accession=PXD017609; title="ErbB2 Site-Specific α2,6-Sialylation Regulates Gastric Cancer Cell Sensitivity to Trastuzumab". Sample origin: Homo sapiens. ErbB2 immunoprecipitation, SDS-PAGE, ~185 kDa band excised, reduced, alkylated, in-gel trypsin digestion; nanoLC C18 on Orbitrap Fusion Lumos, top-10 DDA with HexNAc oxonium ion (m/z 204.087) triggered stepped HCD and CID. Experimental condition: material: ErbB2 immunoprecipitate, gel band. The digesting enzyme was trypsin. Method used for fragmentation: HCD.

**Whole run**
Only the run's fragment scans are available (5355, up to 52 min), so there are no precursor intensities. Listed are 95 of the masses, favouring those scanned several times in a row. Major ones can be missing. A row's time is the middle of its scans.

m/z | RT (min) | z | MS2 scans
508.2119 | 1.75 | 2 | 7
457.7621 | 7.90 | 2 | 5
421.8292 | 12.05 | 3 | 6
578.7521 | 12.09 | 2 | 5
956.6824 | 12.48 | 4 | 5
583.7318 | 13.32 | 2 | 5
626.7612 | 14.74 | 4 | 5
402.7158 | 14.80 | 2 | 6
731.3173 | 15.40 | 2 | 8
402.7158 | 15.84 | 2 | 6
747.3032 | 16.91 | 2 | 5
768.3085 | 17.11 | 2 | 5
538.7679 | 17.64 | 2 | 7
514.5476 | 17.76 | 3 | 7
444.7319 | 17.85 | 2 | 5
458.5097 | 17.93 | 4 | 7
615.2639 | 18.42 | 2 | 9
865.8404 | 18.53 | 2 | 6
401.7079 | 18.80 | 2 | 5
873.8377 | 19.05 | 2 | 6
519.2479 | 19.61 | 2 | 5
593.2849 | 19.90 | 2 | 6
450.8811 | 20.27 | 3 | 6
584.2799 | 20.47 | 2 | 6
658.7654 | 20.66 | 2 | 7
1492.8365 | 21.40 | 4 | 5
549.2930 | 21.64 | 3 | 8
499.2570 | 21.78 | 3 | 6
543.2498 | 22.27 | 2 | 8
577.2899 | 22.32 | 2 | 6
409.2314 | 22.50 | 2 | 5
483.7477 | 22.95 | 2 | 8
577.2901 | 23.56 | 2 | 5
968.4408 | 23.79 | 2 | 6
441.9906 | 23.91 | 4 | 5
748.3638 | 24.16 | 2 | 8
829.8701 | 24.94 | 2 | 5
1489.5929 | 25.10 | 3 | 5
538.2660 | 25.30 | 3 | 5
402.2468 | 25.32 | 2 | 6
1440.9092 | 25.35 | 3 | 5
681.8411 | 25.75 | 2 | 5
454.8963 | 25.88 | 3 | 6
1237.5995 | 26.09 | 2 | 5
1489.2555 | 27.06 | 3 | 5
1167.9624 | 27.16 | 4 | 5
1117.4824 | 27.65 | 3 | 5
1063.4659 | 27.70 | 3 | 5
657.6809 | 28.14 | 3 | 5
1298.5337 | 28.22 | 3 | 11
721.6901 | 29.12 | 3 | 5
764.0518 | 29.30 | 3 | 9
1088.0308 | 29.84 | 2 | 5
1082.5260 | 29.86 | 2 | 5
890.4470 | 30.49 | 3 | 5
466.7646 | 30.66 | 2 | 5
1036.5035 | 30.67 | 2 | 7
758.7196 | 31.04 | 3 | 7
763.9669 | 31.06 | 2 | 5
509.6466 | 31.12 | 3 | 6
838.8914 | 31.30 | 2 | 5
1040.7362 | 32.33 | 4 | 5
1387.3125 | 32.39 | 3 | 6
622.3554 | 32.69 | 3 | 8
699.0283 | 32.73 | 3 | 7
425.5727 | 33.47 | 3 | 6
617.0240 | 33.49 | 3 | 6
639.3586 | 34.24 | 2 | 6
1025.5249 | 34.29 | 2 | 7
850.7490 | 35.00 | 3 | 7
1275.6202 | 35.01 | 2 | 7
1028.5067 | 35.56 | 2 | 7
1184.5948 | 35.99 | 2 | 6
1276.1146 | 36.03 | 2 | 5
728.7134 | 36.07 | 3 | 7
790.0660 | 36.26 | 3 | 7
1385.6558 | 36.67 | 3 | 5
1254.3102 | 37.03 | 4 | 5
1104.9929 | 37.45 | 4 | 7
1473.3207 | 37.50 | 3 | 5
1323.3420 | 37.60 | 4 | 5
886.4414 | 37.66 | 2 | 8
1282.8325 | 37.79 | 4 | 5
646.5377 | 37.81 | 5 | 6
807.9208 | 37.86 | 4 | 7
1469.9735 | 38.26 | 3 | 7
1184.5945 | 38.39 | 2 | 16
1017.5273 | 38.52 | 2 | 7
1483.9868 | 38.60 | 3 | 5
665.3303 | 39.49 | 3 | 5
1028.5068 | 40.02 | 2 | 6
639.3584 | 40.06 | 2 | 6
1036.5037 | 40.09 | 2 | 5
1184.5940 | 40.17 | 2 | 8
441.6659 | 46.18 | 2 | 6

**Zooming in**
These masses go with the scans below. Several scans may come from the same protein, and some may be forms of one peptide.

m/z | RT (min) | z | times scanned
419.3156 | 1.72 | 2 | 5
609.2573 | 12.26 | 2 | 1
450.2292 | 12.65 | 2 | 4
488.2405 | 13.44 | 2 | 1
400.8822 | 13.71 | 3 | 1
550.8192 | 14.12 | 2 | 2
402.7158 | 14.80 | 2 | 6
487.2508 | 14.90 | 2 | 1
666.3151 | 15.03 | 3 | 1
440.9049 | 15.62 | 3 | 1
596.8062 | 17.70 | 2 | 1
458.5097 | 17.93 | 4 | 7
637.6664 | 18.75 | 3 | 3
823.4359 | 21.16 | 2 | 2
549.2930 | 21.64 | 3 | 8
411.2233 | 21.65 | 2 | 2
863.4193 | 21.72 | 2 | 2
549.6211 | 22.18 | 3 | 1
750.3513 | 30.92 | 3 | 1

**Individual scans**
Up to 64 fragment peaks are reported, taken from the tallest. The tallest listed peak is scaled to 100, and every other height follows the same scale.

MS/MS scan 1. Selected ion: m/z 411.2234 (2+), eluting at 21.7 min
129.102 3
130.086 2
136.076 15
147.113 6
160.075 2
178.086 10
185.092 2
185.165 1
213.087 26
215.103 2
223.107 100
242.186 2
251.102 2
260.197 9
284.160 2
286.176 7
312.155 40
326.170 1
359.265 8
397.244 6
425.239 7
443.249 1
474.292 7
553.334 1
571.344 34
Proposed peptide: YSPDVLK (prob. 0.90)
Protein: Proteasome adapter and scaffold protein ECM29 (ECPAS, Q5VYK3)
Fragment assignments:
| m/z | ion |
|---|---|
| 129.10 | y1-H2O |
| 130.09 | y1-NH3 |
| 136.08 | imm. Y |
| 147.11 | y1 |
| 185.09 | int(SP) |
| 213.09 | int(PD) |
| 215.10 | int(DV) |
| 223.11 | a2 |
| 242.19 | y2-H2O |
| 251.10 | b2 |
| 260.20 | y2 |
| 286.18 | y5^2 |
| 312.16 | int(PDV) |
| 359.27 | y3 |
| 425.24 | int(PDVL) |
| 474.29 | y4 |
| 553.33 | y5-H2O |
| 571.34 | y5 |

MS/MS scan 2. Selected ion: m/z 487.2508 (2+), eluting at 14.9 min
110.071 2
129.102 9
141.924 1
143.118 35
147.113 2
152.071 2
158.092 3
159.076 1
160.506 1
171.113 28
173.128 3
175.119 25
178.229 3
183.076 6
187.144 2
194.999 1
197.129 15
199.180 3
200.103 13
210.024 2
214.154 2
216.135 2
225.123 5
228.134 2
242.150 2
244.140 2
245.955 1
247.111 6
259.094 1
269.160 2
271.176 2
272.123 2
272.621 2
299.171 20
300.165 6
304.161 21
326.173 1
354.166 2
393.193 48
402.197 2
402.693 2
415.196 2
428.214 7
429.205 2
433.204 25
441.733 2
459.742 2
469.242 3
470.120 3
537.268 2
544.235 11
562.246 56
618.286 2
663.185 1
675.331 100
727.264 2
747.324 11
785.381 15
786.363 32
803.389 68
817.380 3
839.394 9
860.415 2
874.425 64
Proposed peptide: VAQLEEER (prob. 0.99)
Protein: Myosin-14 (MYH14, Q7Z406) (or a close relative)
Fragment assignments:
| m/z | ion |
|---|---|
| 143.12 | a2 |
| 158.09 | y1-NH3 |
| 171.11 | b2 |
| 175.12 | y1 |
| 200.10 | int(AQ) |
| 214.15 | int(QL-CO) |
| 242.15 | int(QL) |
| 259.09 | int(EE) |
| 271.18 | a3 |
| 272.62 | y4-H2O^2 |
| 299.17 | b3 |
| 304.16 | y2 |
| 393.19 | y6-H2O^2 |
| 402.20 | y6^2 |
| 415.20 | y3-H2O |
| 429.21 | y7-NH3^2 |
| 433.20 | y3 |
| 544.24 | y4-H2O |
| 562.25 | y4 |
| 675.33 | y5 |
| 785.38 | y6-H2O |
| 786.36 | y6-NH3 |
| 803.39 | y6 |
| 874.43 | y7 |

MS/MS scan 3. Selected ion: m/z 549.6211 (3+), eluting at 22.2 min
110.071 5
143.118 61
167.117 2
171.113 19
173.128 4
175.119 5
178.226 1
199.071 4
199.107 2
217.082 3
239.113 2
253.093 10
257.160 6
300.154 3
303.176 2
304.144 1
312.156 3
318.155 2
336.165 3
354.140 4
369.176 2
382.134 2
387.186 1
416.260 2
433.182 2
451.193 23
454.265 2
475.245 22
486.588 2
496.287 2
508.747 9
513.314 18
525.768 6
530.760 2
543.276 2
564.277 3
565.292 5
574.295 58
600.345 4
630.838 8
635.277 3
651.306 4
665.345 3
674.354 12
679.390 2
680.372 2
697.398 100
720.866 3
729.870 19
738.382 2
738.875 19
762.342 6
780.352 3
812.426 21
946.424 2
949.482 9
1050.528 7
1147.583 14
Proposed peptide: GLQ(deam)SLPTHDPSPLQR (prob. 0.99)
Protein: Receptor tyrosine-protein kinase erbB-2 (ERBB2, P04626)
Fragment assignments:
| m/z | ion |
|---|---|
| 110.07 | imm. H |
| 143.12 | a2 |
| 171.11 | b2 |
| 175.12 | y1 |
| 199.07 | int(Q(deam)S-H2O) |
| 199.11 | int(PT) |
| 217.08 | int(Q(deam)S) |
| 239.11 | int(TH) |
| 253.09 | int(HD) |
| 257.16 | y4^2 |
| 300.15 | b3 |
| 303.18 | y2 |
| 318.16 | int(PTH-H2O) |
| 336.17 | int(PTH) |
| 354.14 | int(THD) |
| 369.18 | b4-H2O |
| 387.19 | b4 |
| 416.26 | y3 |
| 451.19 | int(PTHD) |
| 475.25 | y8^2 |
| 496.29 | y4-NH3 |
| 513.31 | y4 |
| 525.77 | y9^2 |
| 565.29 | y10-H2O^2 |
| 574.30 | y10^2 |
| 600.35 | y5 |
| 630.84 | y11^2 |
| 635.28 | int(PTHDPS) |
| 665.35 | y12-H2O^2 |
| 674.35 | y12^2 |
| 679.39 | y6-H2O |
| 697.40 | y6 |
| 729.87 | y13-H2O^2 |
| 738.88 | y13^2 |
| 812.43 | y7 |
| 949.48 | y8 |
| 1050.53 | y9 |
| 1147.58 | y10 |

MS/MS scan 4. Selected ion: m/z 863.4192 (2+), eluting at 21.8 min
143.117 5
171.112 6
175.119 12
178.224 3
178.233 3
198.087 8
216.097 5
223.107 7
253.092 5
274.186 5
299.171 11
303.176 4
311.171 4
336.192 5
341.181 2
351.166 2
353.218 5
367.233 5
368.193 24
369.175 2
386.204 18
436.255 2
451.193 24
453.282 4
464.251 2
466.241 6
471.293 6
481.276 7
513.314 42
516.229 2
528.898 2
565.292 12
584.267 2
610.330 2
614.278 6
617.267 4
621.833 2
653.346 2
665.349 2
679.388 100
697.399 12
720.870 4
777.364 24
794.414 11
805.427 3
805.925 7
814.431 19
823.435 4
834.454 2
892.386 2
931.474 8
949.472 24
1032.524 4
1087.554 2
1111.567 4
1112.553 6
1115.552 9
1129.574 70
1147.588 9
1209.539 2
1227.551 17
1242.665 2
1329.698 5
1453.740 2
Against scan 3, this peptide measures about 78.98 Da heavier. The peaks in common include scan 3's b2, y1, y2 and y4.
Proposed peptide: GLQSLPTHDPS(ph)PLQR (prob. 0.99)
Protein: Receptor tyrosine-protein kinase erbB-2 (ERBB2, P04626)
Fragment assignments:
| m/z | ion |
|---|---|
| 143.12 | a2 |
| 171.11 | b2 |
| 175.12 | y1 |
| 198.09 | int(QS-H2O) |
| 216.10 | int(QS) |
| 253.09 | int(HD) |
| 299.17 | b3 |
| 303.18 | y2 |
| 368.19 | b4-H2O |
| 369.18 | b4-NH3 |
| 386.20 | b4 |
| 451.19 | int(PTHD) |
| 466.24 | b9-H2O^2 |
| 481.28 | b5-H2O |
| 513.31 | y4 |
| 565.29 | y10-H3PO4^2 |
| 614.28 | y10^2 |
| 621.83 | y11-H3PO4^2 |
| 665.35 | y12-H3PO4^2 |
| 777.36 | y6 |
| 794.41 | y7-H3PO4 |
| 814.43 | parent-H3PO4^2 |
| 834.45 | b8 |
| 892.39 | y7 |
| 931.47 | b9-H2O |
| 949.47 | b9 |
| 1032.52 | y9-H3PO4 |
| 1115.55 | b11-H3PO4 |
| 1129.57 | y10-H3PO4 |
| 1209.54 | y10-H2O |
| 1227.55 | y10 |
| 1242.67 | y11-H3PO4 |
| 1329.70 | y12-H3PO4 |
| 1453.74 | b14-H3PO4 |

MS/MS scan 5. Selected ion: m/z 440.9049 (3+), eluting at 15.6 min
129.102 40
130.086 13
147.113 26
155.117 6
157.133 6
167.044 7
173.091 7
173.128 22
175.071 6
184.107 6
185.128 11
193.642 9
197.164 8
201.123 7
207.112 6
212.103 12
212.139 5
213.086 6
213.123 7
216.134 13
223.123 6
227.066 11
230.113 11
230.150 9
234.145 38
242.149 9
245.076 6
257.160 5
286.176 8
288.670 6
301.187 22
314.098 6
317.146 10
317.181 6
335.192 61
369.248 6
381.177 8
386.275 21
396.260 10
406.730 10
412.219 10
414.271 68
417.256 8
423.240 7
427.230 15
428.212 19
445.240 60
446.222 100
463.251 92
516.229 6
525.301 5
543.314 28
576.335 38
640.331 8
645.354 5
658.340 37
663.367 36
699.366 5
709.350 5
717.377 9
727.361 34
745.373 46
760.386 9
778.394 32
Proposed peptide: KTAIEDSIQTSK (prob. 0.99)
Protein: Sterile alpha motif domain-containing protein 9 (SAMD9, Q5K651)
Fragment assignments:
| m/z | ion |
|---|---|
| 129.10 | y1-H2O |
| 130.09 | y1-NH3 |
| 147.11 | y1 |
| 157.13 | int(AI-CO) |
| 173.09 | int(TA) |
| 173.13 | int(SI-CO) |
| 185.13 | int(AI) |
| 201.12 | int(SI) |
| 212.10 | int(QT-H2O) |
| 212.14 | b2-H2O |
| 213.12 | b2-NH3 |
| 216.13 | y2-H2O |
| 223.12 | y4-H2O^2 |
| 227.07 | int(ED-H2O) |
| 230.11 | int(QT) |
| 230.15 | b2 |
| 234.15 | y2 |
| 242.15 | int(IQ) |
| 245.08 | int(ED) |
| 286.18 | int(TAI) |
| 288.67 | y5^2 |
| 301.19 | b3 |
| 317.15 | int(QTS) |
| 317.18 | y3-H2O |
| 335.19 | y3 |
| 386.28 | a4 |
| 396.26 | b4-H2O |
| 414.27 | b4 |
| 445.24 | y4-H2O |
| 446.22 | y4-NH3 |
| 463.25 | y4 |
| 525.30 | b5-H2O |
| 543.31 | b5 |
| 576.34 | y5 |
| 640.33 | b6-H2O |
| 645.35 | y6-H2O |
| 658.34 | b6 |
| 663.37 | y6 |
| 717.38 | a7 |
| 727.36 | b7-H2O |
| 745.37 | b7 |
| 760.39 | y7-H2O |
| 778.39 | y7 |

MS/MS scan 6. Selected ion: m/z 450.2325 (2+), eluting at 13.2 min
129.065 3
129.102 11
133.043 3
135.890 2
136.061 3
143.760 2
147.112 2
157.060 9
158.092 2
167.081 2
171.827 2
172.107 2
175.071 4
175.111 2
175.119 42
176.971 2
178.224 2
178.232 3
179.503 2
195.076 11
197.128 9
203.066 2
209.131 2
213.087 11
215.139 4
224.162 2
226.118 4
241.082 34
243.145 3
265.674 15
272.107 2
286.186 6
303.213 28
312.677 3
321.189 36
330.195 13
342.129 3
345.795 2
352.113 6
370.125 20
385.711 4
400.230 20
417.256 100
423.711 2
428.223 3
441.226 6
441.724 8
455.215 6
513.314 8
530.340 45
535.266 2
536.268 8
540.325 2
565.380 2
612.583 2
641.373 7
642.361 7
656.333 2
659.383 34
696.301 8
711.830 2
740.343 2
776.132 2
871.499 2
Proposed peptide: (pyro)-QEELNRK (prob. 0.98)
Protein: Secretory carrier-associated membrane protein 3 (SCAMP3, O14828)
Fragment assignments:
| m/z | ion |
|---|---|
| 129.10 | y1-H2O |
| 147.11 | y1 |
| 213.09 | a2 |
| 241.08 | b2 |
| 265.67 | y4^2 |
| 286.19 | y2-NH3 |
| 303.21 | y2 |
| 321.19 | y5-H2O^2 |
| 330.20 | y5^2 |
| 342.13 | a3 |
| 352.11 | b3-H2O |
| 370.13 | b3 |
| 385.71 | y6-H2O^2 |
| 400.23 | y3-NH3 |
| 417.26 | y3 |
| 441.23 | parent-H2O^2 |
| 441.72 | parent-NH3^2 |
| 513.31 | y4-NH3 |
| 530.34 | y4 |
| 641.37 | y5-H2O |
| 642.36 | y5-NH3 |
| 659.38 | y5 |

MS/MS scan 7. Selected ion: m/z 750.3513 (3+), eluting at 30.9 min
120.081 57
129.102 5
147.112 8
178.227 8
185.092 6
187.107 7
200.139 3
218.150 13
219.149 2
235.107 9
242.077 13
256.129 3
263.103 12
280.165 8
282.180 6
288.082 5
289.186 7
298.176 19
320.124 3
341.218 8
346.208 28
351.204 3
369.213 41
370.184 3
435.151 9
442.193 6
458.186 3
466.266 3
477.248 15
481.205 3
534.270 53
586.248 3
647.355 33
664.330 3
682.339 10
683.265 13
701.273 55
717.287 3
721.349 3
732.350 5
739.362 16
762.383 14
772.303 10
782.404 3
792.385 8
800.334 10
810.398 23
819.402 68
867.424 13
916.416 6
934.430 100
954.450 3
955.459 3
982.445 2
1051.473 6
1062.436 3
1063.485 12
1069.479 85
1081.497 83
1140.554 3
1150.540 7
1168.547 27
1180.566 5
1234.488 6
Proposed peptide: SPLAPSEGAGSDVFDGDLGMGAAK (prob. 0.99)
Protein: Receptor tyrosine-protein kinase erbB-2 (ERBB2, P04626)
Fragment assignments:
| m/z | ion |
|---|---|
| 120.08 | imm. F |
| 129.10 | y1-H2O |
| 147.11 | y1 |
| 185.09 | b2 |
| 200.14 | y2-H2O |
| 218.15 | y2 |
| 235.11 | int(FD-CO) |
| 256.13 | int(APS) |
| 263.10 | int(FD) |
| 280.17 | b3-H2O |
| 282.18 | int(PLA) |
| 288.08 | int(DGD) |
| 289.19 | y3 |
| 298.18 | b3 |
| 320.12 | int(FDG) |
| 341.22 | a4 |
| 346.21 | y4 |
| 351.20 | b4-H2O |
| 369.21 | b4 |
| 435.15 | int(FDGD) |
| 442.19 | int(PSEGA) |
| 466.27 | b5 |
| 477.25 | y5 |
| 534.27 | y6 |
| 647.36 | y7 |
| 664.33 | b7-H2O |
| 682.34 | b7 |
| 721.35 | b8-H2O |
| 739.36 | b8 |
| 762.38 | y8 |
| 782.40 | a9 |
| 792.39 | b9-H2O |
| 810.40 | b9 |
| 819.40 | y9 |
| 867.42 | b10 |
| 916.42 | y10-H2O |
| 934.43 | y10 |
| 954.45 | b11 |
| 955.46 | b11 isotope |
| 1051.47 | b12-H2O |
| 1063.49 | y11-H2O |
| 1069.48 | b12 |
| 1081.50 | y11 |
| 1140.55 | a13 |
| 1150.54 | b13-H2O |
| 1168.55 | b13 |
| 1180.57 | y12 |

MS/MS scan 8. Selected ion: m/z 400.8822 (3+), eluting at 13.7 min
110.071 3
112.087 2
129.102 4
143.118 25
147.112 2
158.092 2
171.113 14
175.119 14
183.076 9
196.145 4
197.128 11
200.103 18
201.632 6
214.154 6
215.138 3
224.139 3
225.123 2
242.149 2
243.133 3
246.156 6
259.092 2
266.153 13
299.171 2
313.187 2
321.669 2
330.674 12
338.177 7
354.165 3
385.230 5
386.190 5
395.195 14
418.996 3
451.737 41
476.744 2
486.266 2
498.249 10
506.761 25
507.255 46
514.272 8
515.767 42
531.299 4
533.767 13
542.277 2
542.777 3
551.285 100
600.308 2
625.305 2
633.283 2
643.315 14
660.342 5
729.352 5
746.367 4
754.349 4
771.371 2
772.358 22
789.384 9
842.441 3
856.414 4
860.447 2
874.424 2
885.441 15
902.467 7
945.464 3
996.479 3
Against scan 2, this peptide measures about 227.14 Da heavier. The peaks in common include that scan's b2, b3 and y1. Shifted by that mass, divided by the ion's charge: scan 2's y2 to 531.30 (y4 here), y3 to 660.34 (y5 here), y4 to 789.38 (y6 here), y5 to 902.47 (y7 here), y6^2 to 515.77 (y8^2 here).
Proposed peptide: VAQLEEERAR (prob. 0.99)
Protein: Myosin-14 (MYH14, Q7Z406)
Fragment assignments:
| m/z | ion |
|---|---|
| 112.09 | imm. R-NH3 |
| 143.12 | a2 |
| 158.09 | y1-NH3 |
| 171.11 | b2 |
| 175.12 | y1 |
| 200.10 | int(AQ) |
| 201.63 | y3^2 |
| 214.15 | int(QL-CO) |
| 215.14 | int(LE-CO) |
| 225.12 | int(LE-H2O) |
| 242.15 | int(QL) |
| 243.13 | int(LE) |
| 246.16 | y2 |
| 259.09 | int(EE) |
| 266.15 | y4^2 |
| 299.17 | b3 |
| 313.19 | int(AQL) |
| 321.67 | y5-H2O^2 |
| 330.67 | y5^2 |
| 385.23 | y3-NH3 |
| 386.19 | y6-H2O^2 |
| 395.20 | y6^2 |
| 451.74 | y7^2 |
| 506.76 | y8-H2O^2 |
| 507.26 | y8-NH3^2 |
| 514.27 | y4-NH3 |
| 515.77 | y8^2 |
| 531.30 | y4 |
| 542.28 | y9-H2O^2 |
| 542.78 | y9-NH3^2 |
| 551.29 | y9^2 |
| 643.32 | y5-NH3 |
| 660.34 | y5 |
| 771.37 | y6-H2O |
| 772.36 | y6-NH3 |
| 789.38 | y6 |
| 885.44 | y7-NH3 |
| 902.47 | y7 |

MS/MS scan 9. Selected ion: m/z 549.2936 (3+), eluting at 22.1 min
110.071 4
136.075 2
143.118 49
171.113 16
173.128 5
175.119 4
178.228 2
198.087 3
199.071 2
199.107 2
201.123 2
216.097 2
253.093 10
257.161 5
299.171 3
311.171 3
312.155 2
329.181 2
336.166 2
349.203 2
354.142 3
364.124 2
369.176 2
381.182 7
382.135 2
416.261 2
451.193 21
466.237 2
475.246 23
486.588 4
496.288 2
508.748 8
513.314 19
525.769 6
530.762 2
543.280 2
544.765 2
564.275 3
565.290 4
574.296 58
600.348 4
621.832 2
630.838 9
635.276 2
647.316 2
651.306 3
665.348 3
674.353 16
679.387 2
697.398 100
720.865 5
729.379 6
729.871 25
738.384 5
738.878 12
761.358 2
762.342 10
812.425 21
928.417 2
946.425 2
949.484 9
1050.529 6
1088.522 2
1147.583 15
Against scan 3, this peptide measures about 0.98 Da lighter. Recurring here: that scan's y5, y7, y9, y9^2, y10, y10^2, y11^2 and y12^2. Shifted by that mass, divided by the ion's charge: that scan's b3 to 299.17, y13^2 to 738.38.
Proposed peptide: GLQSLPTHDPSPLQR (prob. 0.99)
Protein: Receptor tyrosine-protein kinase erbB-2 (ERBB2, P04626)
Fragment assignments:
| m/z | ion |
|---|---|
| 110.07 | imm. H |
| 143.12 | a2 |
| 171.11 | b2 |
| 173.13 | int(SL-CO) |
| 175.12 | y1 |
| 198.09 | int(QS-H2O) |
| 199.11 | int(PT) |
| 201.12 | int(SL) |
| 216.10 | int(QS) |
| 253.09 | int(HD) |
| 257.16 | y4^2 |
| 299.17 | b3 |
| 311.17 | int(LQS-H2O) |
| 329.18 | int(LQS) |
| 336.17 | int(PTH) |
| 349.20 | y6^2 |
| 354.14 | int(THD) |
| 369.18 | b4-NH3 |
| 416.26 | y3 |
| 451.19 | int(PTHD) |
| 466.24 | b9-H2O^2 |
| 496.29 | y4-NH3 |
| 513.31 | y4 |
| 525.77 | y9^2 |
| 565.29 | y10-H2O^2 |
| 574.30 | y10^2 |
| 600.35 | y5 |
| 621.83 | y11-H2O^2 |
| 630.84 | y11^2 |
| 635.28 | int(PTHDPS) |
| 665.35 | y12-H2O^2 |
| 674.35 | y12^2 |
| 729.38 | y13-H2O^2 |
| 729.87 | y13-NH3^2 |
| 738.38 | y13^2 |
| 812.43 | y7 |
| 1050.53 | y9 |
| 1147.58 | y10 |

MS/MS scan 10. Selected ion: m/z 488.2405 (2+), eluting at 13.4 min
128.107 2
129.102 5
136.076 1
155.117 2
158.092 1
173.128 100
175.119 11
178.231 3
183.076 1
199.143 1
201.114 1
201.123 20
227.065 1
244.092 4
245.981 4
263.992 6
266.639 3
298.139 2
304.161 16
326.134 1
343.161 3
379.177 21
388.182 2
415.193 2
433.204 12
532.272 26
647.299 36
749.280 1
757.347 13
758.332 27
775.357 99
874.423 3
Proposed peptide: TVQDVEER (prob. 0.99)
Protein: Son of sevenless homolog 2 (SOS2, Q07890)
Fragment assignments:
| m/z | ion |
|---|---|
| 158.09 | y1-NH3 |
| 173.13 | a2 |
| 175.12 | y1 |
| 201.12 | b2 |
| 244.09 | int(QD) |
| 266.64 | y4^2 |
| 304.16 | y2 |
| 343.16 | int(VQD) |
| 379.18 | y6-H2O^2 |
| 388.18 | y6^2 |
| 415.19 | y3-H2O |
| 433.20 | y3 |
| 532.27 | y4 |
| 647.30 | y5 |
| 757.35 | y6-H2O |
| 758.33 | y6-NH3 |
| 775.36 | y6 |
| 874.42 | y7 |

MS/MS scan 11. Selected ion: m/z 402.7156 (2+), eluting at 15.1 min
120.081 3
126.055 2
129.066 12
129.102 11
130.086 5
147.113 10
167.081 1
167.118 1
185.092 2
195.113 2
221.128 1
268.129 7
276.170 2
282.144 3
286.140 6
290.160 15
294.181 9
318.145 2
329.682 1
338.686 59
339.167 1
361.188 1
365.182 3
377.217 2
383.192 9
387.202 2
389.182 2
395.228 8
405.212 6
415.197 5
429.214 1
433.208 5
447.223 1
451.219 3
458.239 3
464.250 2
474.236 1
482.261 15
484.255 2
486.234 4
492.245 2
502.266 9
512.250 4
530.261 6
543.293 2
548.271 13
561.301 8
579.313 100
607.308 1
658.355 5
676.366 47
Proposed peptide: GAPPSTFK (prob. 0.99)
Protein: Receptor tyrosine-protein kinase erbB-2 (ERBB2, P04626)
Fragment assignments:
| m/z | ion |
|---|---|
| 120.08 | imm. F |
| 129.07 | b2 |
| 129.10 | y1-H2O |
| 130.09 | y1-NH3 |
| 147.11 | y1 |
| 167.08 | int(PS-H2O) |
| 167.12 | int(PP-CO) |
| 185.09 | int(PS) |
| 195.11 | int(PP) |
| 268.13 | int(PST-H2O) |
| 276.17 | y2-H2O |
| 282.14 | int(PPS) |
| 286.14 | int(PST) |
| 290.16 | y5^2 |
| 294.18 | y2 |
| 329.68 | y6-H2O^2 |
| 338.69 | y6^2 |
| 377.22 | y3-H2O |
| 383.19 | int(PPST) |
| 395.23 | y3 |
| 433.21 | int(PSTF) |
| 464.25 | y4-H2O |
| 482.26 | y4 |
| 530.26 | int(PPSTF) |
| 561.30 | y5-H2O |
| 579.31 | y5 |
| 658.36 | y6-H2O |
| 676.37 | y6 |

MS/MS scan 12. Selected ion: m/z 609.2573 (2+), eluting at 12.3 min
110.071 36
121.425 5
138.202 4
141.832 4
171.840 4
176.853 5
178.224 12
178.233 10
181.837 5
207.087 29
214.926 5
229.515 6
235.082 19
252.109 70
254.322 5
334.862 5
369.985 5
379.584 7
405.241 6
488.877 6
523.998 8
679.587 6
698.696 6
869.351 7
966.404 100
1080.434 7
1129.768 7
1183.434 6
Proposed peptide: HNPGEDEYEK (prob. 0.90)
Protein: Phosphatidylinositol 4-phosphate 3-kinase C2 domain-containing subunit beta (PIK3C2B, O00750)
Fragment assignments:
| m/z | ion |
|---|---|
| 110.07 | imm. H |
| 235.08 | b2-NH3 |
| 252.11 | b2 |
| 869.35 | y7 |
| 966.40 | y8 |
| 1080.43 | y9 |

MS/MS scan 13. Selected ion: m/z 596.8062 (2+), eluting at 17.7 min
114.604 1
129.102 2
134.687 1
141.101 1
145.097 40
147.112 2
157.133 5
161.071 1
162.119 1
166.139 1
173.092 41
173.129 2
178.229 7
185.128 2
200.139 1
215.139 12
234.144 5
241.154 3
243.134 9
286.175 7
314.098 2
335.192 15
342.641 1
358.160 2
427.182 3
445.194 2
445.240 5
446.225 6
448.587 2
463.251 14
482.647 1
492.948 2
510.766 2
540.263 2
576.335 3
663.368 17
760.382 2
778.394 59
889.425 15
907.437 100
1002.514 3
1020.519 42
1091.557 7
Compared with scan 5, this peptide measures about 128.10 Da lighter. Recurring here: that scan's y1, y2, y3, y4, y5, y6 and y7. Shifted by that mass: that scan's b3 to 173.09 (b2 here), b4 to 286.18 (b3 here).
Proposed peptide: TAIEDSIQTSK (prob. 0.99)
Protein: Sterile alpha motif domain-containing protein 9 (SAMD9, Q5K651)
Fragment assignments:
| m/z | ion |
|---|---|
| 129.10 | y1-H2O |
| 145.10 | a2 |
| 147.11 | y1 |
| 157.13 | int(AI-CO) |
| 173.09 | b2 |
| 185.13 | int(AI) |
| 215.14 | int(IE-CO) |
| 234.14 | y2 |
| 243.13 | int(IE) |
| 286.18 | b3 |
| 335.19 | y3 |
| 358.16 | int(IED) |
| 445.19 | int(IEDS) |
| 445.24 | y4-H2O |
| 446.23 | y4-NH3 |
| 463.25 | y4 |
| 510.77 | y9^2 |
| 576.34 | y5 |
| 663.37 | y6 |
| 760.38 | y7-H2O |
| 778.39 | y7 |
| 889.43 | y8-H2O |
| 907.44 | y8 |
| 1002.51 | y9-H2O |
| 1020.52 | y9 |
| 1091.56 | y10 |

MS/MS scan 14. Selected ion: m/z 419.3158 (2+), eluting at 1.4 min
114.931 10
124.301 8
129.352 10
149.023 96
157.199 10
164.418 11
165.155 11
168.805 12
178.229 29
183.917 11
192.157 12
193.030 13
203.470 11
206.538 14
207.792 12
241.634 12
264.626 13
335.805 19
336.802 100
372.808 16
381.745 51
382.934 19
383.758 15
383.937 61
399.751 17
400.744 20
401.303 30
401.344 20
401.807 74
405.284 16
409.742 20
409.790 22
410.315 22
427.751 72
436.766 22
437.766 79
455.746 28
Proposed peptide: unassigned

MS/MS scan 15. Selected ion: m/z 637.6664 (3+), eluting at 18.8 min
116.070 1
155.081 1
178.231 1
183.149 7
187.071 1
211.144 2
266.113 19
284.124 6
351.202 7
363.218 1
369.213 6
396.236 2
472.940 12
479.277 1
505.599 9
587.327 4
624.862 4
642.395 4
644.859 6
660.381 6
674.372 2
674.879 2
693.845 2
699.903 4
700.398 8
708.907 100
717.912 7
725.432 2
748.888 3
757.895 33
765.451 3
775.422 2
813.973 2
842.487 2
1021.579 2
Proposed peptide: EGPLPAARPAGAT(ph)LERPK (prob. 0.98)
Protein: Receptor tyrosine-protein kinase erbB-2 (ERBB2, P04626)
Fragment assignments:
| m/z | ion |
|---|---|
| 155.08 | int(GP) |
| 183.15 | int(PL-CO) |
| 187.07 | b2 |
| 211.14 | int(PL) |
| 266.11 | b3-H2O |
| 284.12 | b3 |
| 363.22 | y6-H3PO4^2 |
| 396.24 | int(PAAR) |
| 624.86 | y12-H3PO4^2 |
| 642.40 | y5 |
| 660.38 | y13-H3PO4^2 |
| 708.91 | y14-H3PO4^2 |
| 725.43 | y6-H3PO4 |
| 748.89 | y14-H2O^2 |
| 757.90 | y14^2 |
| 765.45 | y15-H3PO4^2 |
| 775.42 | b8-NH3 |
| 813.97 | y16-H3PO4^2 |
| 842.49 | y17-H3PO4^2 |
| 1021.58 | y10-H3PO4 |

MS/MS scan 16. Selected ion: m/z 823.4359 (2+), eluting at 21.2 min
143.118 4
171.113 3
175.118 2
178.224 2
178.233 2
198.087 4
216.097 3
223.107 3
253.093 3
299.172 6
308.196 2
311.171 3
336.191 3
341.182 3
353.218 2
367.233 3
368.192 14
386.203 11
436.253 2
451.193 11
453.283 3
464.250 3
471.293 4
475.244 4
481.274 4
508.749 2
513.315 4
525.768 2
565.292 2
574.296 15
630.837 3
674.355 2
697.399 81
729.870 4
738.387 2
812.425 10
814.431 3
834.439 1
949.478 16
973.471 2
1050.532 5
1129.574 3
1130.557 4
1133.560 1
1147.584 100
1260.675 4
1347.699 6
Same neutral mass as scan 9, in a different charge state. Recurring here: scan 9's y7, y9, y9^2, y10, y10^2, y11^2, y12^2 and y13^2.
Proposed peptide: GLQSLPTHDPSPLQR (prob. 0.99)
Protein: Receptor tyrosine-protein kinase erbB-2 (ERBB2, P04626)
Fragment assignments:
| m/z | ion |
|---|---|
| 143.12 | a2 |
| 171.11 | b2 |
| 175.12 | y1 |
| 198.09 | int(QS-H2O) |
| 216.10 | int(QS) |
| 253.09 | int(HD) |
| 299.17 | b3 |
| 368.19 | b4-H2O |
| 386.20 | b4 |
| 451.19 | int(PTHD) |
| 475.24 | b9^2 |
| 481.27 | b5-H2O |
| 513.32 | y4 |
| 525.77 | y9^2 |
| 565.29 | y10-H2O^2 |
| 574.30 | y10^2 |
| 630.84 | y11^2 |
| 674.36 | y12^2 |
| 729.87 | y13-NH3^2 |
| 738.39 | y13^2 |
| 812.43 | y7 |
| 814.43 | parent-H2O^2 |
| 834.44 | b8 |
| 949.48 | b9 |
| 1050.53 | y9 |
| 1129.57 | y10-H2O |
| 1130.56 | y10-NH3 |
| 1133.56 | b11 |
| 1147.58 | y10 |
| 1260.68 | y11 |
| 1347.70 | y12 |

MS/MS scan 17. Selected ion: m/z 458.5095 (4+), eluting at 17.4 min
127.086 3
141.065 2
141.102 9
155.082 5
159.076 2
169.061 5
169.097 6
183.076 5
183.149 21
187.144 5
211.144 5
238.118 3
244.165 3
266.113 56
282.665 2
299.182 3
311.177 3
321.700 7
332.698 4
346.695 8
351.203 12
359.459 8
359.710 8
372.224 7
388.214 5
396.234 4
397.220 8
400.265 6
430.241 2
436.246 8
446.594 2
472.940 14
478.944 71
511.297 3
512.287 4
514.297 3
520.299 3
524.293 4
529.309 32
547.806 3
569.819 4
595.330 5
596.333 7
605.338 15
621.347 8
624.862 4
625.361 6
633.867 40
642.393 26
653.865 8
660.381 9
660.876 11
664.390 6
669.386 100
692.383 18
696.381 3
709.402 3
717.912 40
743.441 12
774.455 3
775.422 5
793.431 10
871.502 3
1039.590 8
Proposed peptide: EGPLPAARPAGATLERPK (prob. 0.99)
Protein: Receptor tyrosine-protein kinase erbB-2 (ERBB2, P04626)
Fragment assignments:
| m/z | ion |
|---|---|
| 127.09 | int(GP-CO) |
| 141.10 | int(PA-CO) |
| 155.08 | int(GP) |
| 159.08 | a2 |
| 169.06 | b2-H2O |
| 169.10 | int(PA) |
| 183.15 | int(PL-CO) |
| 211.14 | int(PL) |
| 244.17 | y2 |
| 266.11 | b3-H2O |
| 299.18 | int(AAR) |
| 321.70 | y5^2 |
| 372.22 | y6^2 |
| 396.23 | int(PAAR) |
| 400.27 | y3 |
| 446.59 | y13^3 |
| 478.94 | y14^3 |
| 511.30 | y4-H2O |
| 512.29 | y4-NH3 |
| 520.30 | y10^2 |
| 529.31 | y4 |
| 624.86 | y12-H2O^2 |
| 625.36 | y5-NH3 |
| 633.87 | y12^2 |
| 642.39 | y5 |
| 660.38 | y13-H2O^2 |
| 660.88 | y13-NH3^2 |
| 669.39 | y13^2 |
| 709.40 | y14-NH3^2 |
| 717.91 | y14^2 |
| 743.44 | y6 |
| 774.46 | y15^2 |
| 871.50 | y8 |
| 1039.59 | y10 |

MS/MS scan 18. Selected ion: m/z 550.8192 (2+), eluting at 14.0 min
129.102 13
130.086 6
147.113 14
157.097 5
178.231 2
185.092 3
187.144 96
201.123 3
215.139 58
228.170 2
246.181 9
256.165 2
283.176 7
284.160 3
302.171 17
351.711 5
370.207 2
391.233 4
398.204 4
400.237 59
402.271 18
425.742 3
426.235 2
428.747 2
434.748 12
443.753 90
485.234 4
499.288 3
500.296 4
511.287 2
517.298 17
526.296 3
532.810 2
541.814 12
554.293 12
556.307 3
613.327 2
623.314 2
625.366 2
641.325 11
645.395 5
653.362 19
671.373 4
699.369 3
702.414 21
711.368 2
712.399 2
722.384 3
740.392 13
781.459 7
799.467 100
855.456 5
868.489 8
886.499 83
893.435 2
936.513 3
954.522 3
Proposed peptide: TLSPGKN(deam)GVVK (prob. 0.99)
Protein: Receptor tyrosine-protein kinase erbB-2 (ERBB2, P04626)
Fragment assignments:
| m/z | ion |
|---|---|
| 129.10 | y1-H2O |
| 130.09 | y1-NH3 |
| 147.11 | y1 |
| 157.10 | int(GV) |
| 185.09 | int(SP) |
| 187.14 | a2 |
| 201.12 | int(LS) |
| 215.14 | b2 |
| 228.17 | y2-H2O |
| 246.18 | y2 |
| 256.17 | int(GVV) |
| 283.18 | int(PGK) |
| 284.16 | b3-H2O |
| 302.17 | b3 |
| 351.71 | y7^2 |
| 370.21 | int(SPGK) |
| 398.20 | int(PGKN(deam)) |
| 400.24 | y8^2 |
| 402.27 | y4 |
| 434.75 | y9-H2O^2 |
| 443.75 | y9^2 |
| 500.30 | y10^2 |
| 517.30 | y5 |
| 541.81 | parent-H2O^2 |
| 554.29 | int(PGKN(deam)GV) |
| 645.40 | y6 |
| 671.37 | a7 |
| 699.37 | b7 |
| 702.41 | y7 |
| 799.47 | y8 |
| 855.46 | b9 |
| 868.49 | y9-H2O |
| 886.50 | y9 |
| 936.51 | b10-H2O |
| 954.52 | b10 |

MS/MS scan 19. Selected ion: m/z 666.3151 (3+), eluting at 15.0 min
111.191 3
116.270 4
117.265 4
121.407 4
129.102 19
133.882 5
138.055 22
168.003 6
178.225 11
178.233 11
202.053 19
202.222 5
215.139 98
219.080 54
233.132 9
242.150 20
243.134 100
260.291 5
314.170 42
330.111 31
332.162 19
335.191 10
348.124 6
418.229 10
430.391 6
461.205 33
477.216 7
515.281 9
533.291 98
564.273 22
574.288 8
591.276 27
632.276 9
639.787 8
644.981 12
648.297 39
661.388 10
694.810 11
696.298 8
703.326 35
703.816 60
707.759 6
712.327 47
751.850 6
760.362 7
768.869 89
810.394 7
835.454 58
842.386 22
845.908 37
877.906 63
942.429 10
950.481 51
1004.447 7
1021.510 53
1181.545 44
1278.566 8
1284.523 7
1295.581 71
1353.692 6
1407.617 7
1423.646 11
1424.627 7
Proposed peptide: LEAM(ox)IQNC(cam)ADSSKPTSTK (prob. 0.99)
Protein: Sterile alpha motif domain-containing protein 9 (SAMD9, Q5K651)
Fragment assignments:
| m/z | ion |
|---|---|
| 129.10 | y1-H2O |
| 215.14 | a2 |
| 219.08 | int(AM(ox)) |
| 242.15 | int(IQ) |
| 243.13 | b2 |
| 314.17 | b3 |
| 330.11 | int(EAM(ox)-H2O) |
| 332.16 | int(AM(ox)I) |
| 335.19 | y3 |
| 348.12 | int(EAM(ox)) |
| 418.23 | y8^2 |
| 461.21 | b4 |
| 515.28 | y5-H2O |
| 533.29 | y5 |
| 574.29 | b5 |
| 591.28 | y11^2 |
| 639.79 | y12-NH3^2 |
| 644.98 | parent-CH4SO^3 |
| 648.30 | y12^2 |
| 661.39 | y6 |
| 703.33 | y13-H2O^2 |
| 703.82 | y13-NH3^2 |
| 712.33 | y13^2 |
| 760.36 | y14-NH3^2 |
| 768.87 | y14^2 |
| 835.45 | y8 |
| 842.39 | y15^2 |
| 845.91 | y16-CH4SO^2 |
| 877.91 | y16^2 |
| 942.43 | y17^2 |
| 950.48 | y9 |
| 1021.51 | y10 |
| 1181.55 | y11 |
| 1278.57 | y12-NH3 |
| 1295.58 | y12 |
| 1423.65 | y13 |

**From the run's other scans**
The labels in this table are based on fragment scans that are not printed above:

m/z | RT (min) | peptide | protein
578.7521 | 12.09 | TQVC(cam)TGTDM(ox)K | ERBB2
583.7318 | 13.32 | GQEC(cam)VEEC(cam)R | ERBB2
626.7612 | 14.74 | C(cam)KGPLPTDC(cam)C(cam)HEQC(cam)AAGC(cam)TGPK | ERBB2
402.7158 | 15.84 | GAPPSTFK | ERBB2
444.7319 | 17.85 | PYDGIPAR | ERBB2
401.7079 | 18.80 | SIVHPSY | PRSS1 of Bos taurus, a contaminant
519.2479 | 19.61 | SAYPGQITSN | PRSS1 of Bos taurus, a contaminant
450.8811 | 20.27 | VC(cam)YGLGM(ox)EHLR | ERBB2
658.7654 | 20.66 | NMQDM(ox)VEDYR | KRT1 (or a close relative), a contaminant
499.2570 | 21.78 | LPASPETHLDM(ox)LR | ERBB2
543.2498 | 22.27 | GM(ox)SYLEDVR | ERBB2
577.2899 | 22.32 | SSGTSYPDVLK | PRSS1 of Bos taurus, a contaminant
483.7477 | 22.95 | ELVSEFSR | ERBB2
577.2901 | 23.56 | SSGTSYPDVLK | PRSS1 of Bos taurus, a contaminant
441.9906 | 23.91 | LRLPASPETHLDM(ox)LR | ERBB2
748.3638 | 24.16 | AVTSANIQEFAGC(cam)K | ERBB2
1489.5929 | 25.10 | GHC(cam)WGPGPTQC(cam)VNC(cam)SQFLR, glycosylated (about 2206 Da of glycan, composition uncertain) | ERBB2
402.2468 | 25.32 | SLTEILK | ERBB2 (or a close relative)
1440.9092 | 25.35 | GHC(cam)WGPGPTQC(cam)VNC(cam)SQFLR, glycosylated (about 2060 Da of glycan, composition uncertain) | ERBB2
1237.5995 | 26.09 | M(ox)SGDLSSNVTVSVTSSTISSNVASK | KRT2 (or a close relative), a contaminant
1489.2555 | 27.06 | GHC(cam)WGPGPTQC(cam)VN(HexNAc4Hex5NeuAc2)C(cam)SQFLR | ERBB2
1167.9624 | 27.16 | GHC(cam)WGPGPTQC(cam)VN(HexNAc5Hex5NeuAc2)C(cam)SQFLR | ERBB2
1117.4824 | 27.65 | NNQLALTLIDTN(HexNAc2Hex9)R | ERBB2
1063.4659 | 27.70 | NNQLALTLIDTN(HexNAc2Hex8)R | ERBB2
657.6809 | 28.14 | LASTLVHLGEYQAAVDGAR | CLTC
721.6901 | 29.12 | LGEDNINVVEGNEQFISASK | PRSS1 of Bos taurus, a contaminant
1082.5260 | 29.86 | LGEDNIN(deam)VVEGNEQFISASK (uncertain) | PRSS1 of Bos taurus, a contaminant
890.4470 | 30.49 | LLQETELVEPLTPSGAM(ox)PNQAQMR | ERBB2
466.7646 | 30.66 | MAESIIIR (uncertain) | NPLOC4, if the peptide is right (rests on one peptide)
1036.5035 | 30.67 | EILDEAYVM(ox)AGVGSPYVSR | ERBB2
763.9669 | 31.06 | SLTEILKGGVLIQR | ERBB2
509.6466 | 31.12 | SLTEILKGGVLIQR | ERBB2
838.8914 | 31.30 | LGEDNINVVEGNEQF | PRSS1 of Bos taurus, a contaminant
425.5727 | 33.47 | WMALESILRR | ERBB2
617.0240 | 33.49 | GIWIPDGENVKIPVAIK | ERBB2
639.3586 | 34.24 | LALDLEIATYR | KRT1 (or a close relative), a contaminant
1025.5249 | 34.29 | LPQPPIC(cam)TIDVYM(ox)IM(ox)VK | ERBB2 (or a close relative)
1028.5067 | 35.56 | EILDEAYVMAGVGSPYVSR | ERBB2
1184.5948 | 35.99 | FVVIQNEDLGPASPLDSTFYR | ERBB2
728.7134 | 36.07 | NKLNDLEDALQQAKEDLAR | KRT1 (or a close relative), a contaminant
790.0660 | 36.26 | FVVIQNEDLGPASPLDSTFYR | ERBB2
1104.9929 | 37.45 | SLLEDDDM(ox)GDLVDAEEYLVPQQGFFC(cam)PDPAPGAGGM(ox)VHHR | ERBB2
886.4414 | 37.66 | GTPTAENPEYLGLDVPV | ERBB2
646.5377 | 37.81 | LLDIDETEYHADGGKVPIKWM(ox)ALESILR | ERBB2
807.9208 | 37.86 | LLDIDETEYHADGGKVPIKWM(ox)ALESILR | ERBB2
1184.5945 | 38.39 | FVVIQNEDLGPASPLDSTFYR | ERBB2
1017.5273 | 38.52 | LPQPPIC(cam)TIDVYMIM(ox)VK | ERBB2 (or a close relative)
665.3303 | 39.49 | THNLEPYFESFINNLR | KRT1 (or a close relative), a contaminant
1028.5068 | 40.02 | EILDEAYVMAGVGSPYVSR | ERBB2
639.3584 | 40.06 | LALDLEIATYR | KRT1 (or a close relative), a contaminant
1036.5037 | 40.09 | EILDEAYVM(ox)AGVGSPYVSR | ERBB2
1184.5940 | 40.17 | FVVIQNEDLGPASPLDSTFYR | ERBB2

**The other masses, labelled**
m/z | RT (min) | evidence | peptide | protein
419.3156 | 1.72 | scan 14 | no label | -
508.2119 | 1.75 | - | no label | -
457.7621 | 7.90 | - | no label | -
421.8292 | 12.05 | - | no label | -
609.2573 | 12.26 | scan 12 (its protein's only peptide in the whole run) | HNPGEDEYEK | PIK3C2B (rests on one peptide)
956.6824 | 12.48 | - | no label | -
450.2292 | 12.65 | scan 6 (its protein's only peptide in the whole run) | (pyro)-QEELNRK | SCAMP3 (rests on one peptide)
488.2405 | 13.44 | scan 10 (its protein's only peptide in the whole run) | TVQDVEER | SOS2 (rests on one peptide)
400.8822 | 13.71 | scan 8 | VAQLEEERAR | MYH14
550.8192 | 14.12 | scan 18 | TLSPGKN(deam)GVVK | ERBB2
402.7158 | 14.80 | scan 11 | GAPPSTFK | ERBB2
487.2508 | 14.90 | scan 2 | VAQLEEER | MYH14 (or a close relative)
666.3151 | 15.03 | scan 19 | LEAM(ox)IQNC(cam)ADSSKPTSTK | SAMD9
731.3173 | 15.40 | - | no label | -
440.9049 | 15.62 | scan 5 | KTAIEDSIQTSK | SAMD9
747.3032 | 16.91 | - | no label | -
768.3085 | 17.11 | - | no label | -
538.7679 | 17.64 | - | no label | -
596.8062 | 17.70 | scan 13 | TAIEDSIQTSK | SAMD9
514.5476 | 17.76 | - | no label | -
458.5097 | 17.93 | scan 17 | EGPLPAARPAGATLERPK | ERBB2
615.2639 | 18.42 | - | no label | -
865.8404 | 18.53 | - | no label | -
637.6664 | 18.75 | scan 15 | EGPLPAARPAGAT(ph)LERPK | ERBB2
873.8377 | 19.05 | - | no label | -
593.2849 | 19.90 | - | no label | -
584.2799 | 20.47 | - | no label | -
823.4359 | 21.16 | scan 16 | GLQSLPTHDPSPLQR | ERBB2
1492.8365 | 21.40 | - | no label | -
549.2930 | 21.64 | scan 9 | GLQSLPTHDPSPLQR | ERBB2
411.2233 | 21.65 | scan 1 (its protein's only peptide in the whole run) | YSPDVLK | ECPAS (rests on one peptide)
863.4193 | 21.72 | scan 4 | GLQSLPTHDPS(ph)PLQR | ERBB2
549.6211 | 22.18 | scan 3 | GLQ(deam)SLPTHDPSPLQR | ERBB2
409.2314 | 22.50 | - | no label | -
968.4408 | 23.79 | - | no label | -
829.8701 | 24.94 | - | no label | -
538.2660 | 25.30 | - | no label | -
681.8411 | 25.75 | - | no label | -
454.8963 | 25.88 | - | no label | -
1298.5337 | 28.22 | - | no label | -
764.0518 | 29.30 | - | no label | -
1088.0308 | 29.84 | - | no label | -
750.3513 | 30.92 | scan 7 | SPLAPSEGAGSDVFDGDLGMGAAK | ERBB2
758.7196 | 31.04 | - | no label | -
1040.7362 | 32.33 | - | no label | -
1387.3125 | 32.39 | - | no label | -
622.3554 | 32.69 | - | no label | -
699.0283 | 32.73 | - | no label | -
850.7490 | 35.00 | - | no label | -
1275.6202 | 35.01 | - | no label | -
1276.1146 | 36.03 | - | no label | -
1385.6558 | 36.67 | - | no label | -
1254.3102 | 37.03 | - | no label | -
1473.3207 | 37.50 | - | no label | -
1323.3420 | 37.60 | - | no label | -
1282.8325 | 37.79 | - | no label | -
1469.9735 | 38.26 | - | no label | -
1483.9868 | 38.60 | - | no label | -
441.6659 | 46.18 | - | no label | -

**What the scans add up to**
- Scans 2 and 8: 2 peptides of Myosin-14 (MYH14, Q7Z406). These scans cover residues 899-908 of its 1995 residues. 1 of the peptides could also come from a close relative.
- Scans 3, 4, 7, 9, 11, 15, 16, 17 and 18: 5 peptides of Receptor tyrosine-protein kinase erbB-2 (ERBB2, P04626). These scans cover residues 1073-1111, 1154-1182 and 1231-1238 of its 1255 residues.
- Scans 5, 13 and 19: 3 peptides of Sterile alpha motif domain-containing protein 9 (SAMD9, Q5K651). These scans cover residues 76-87 and 714-731 of its 1589 residues.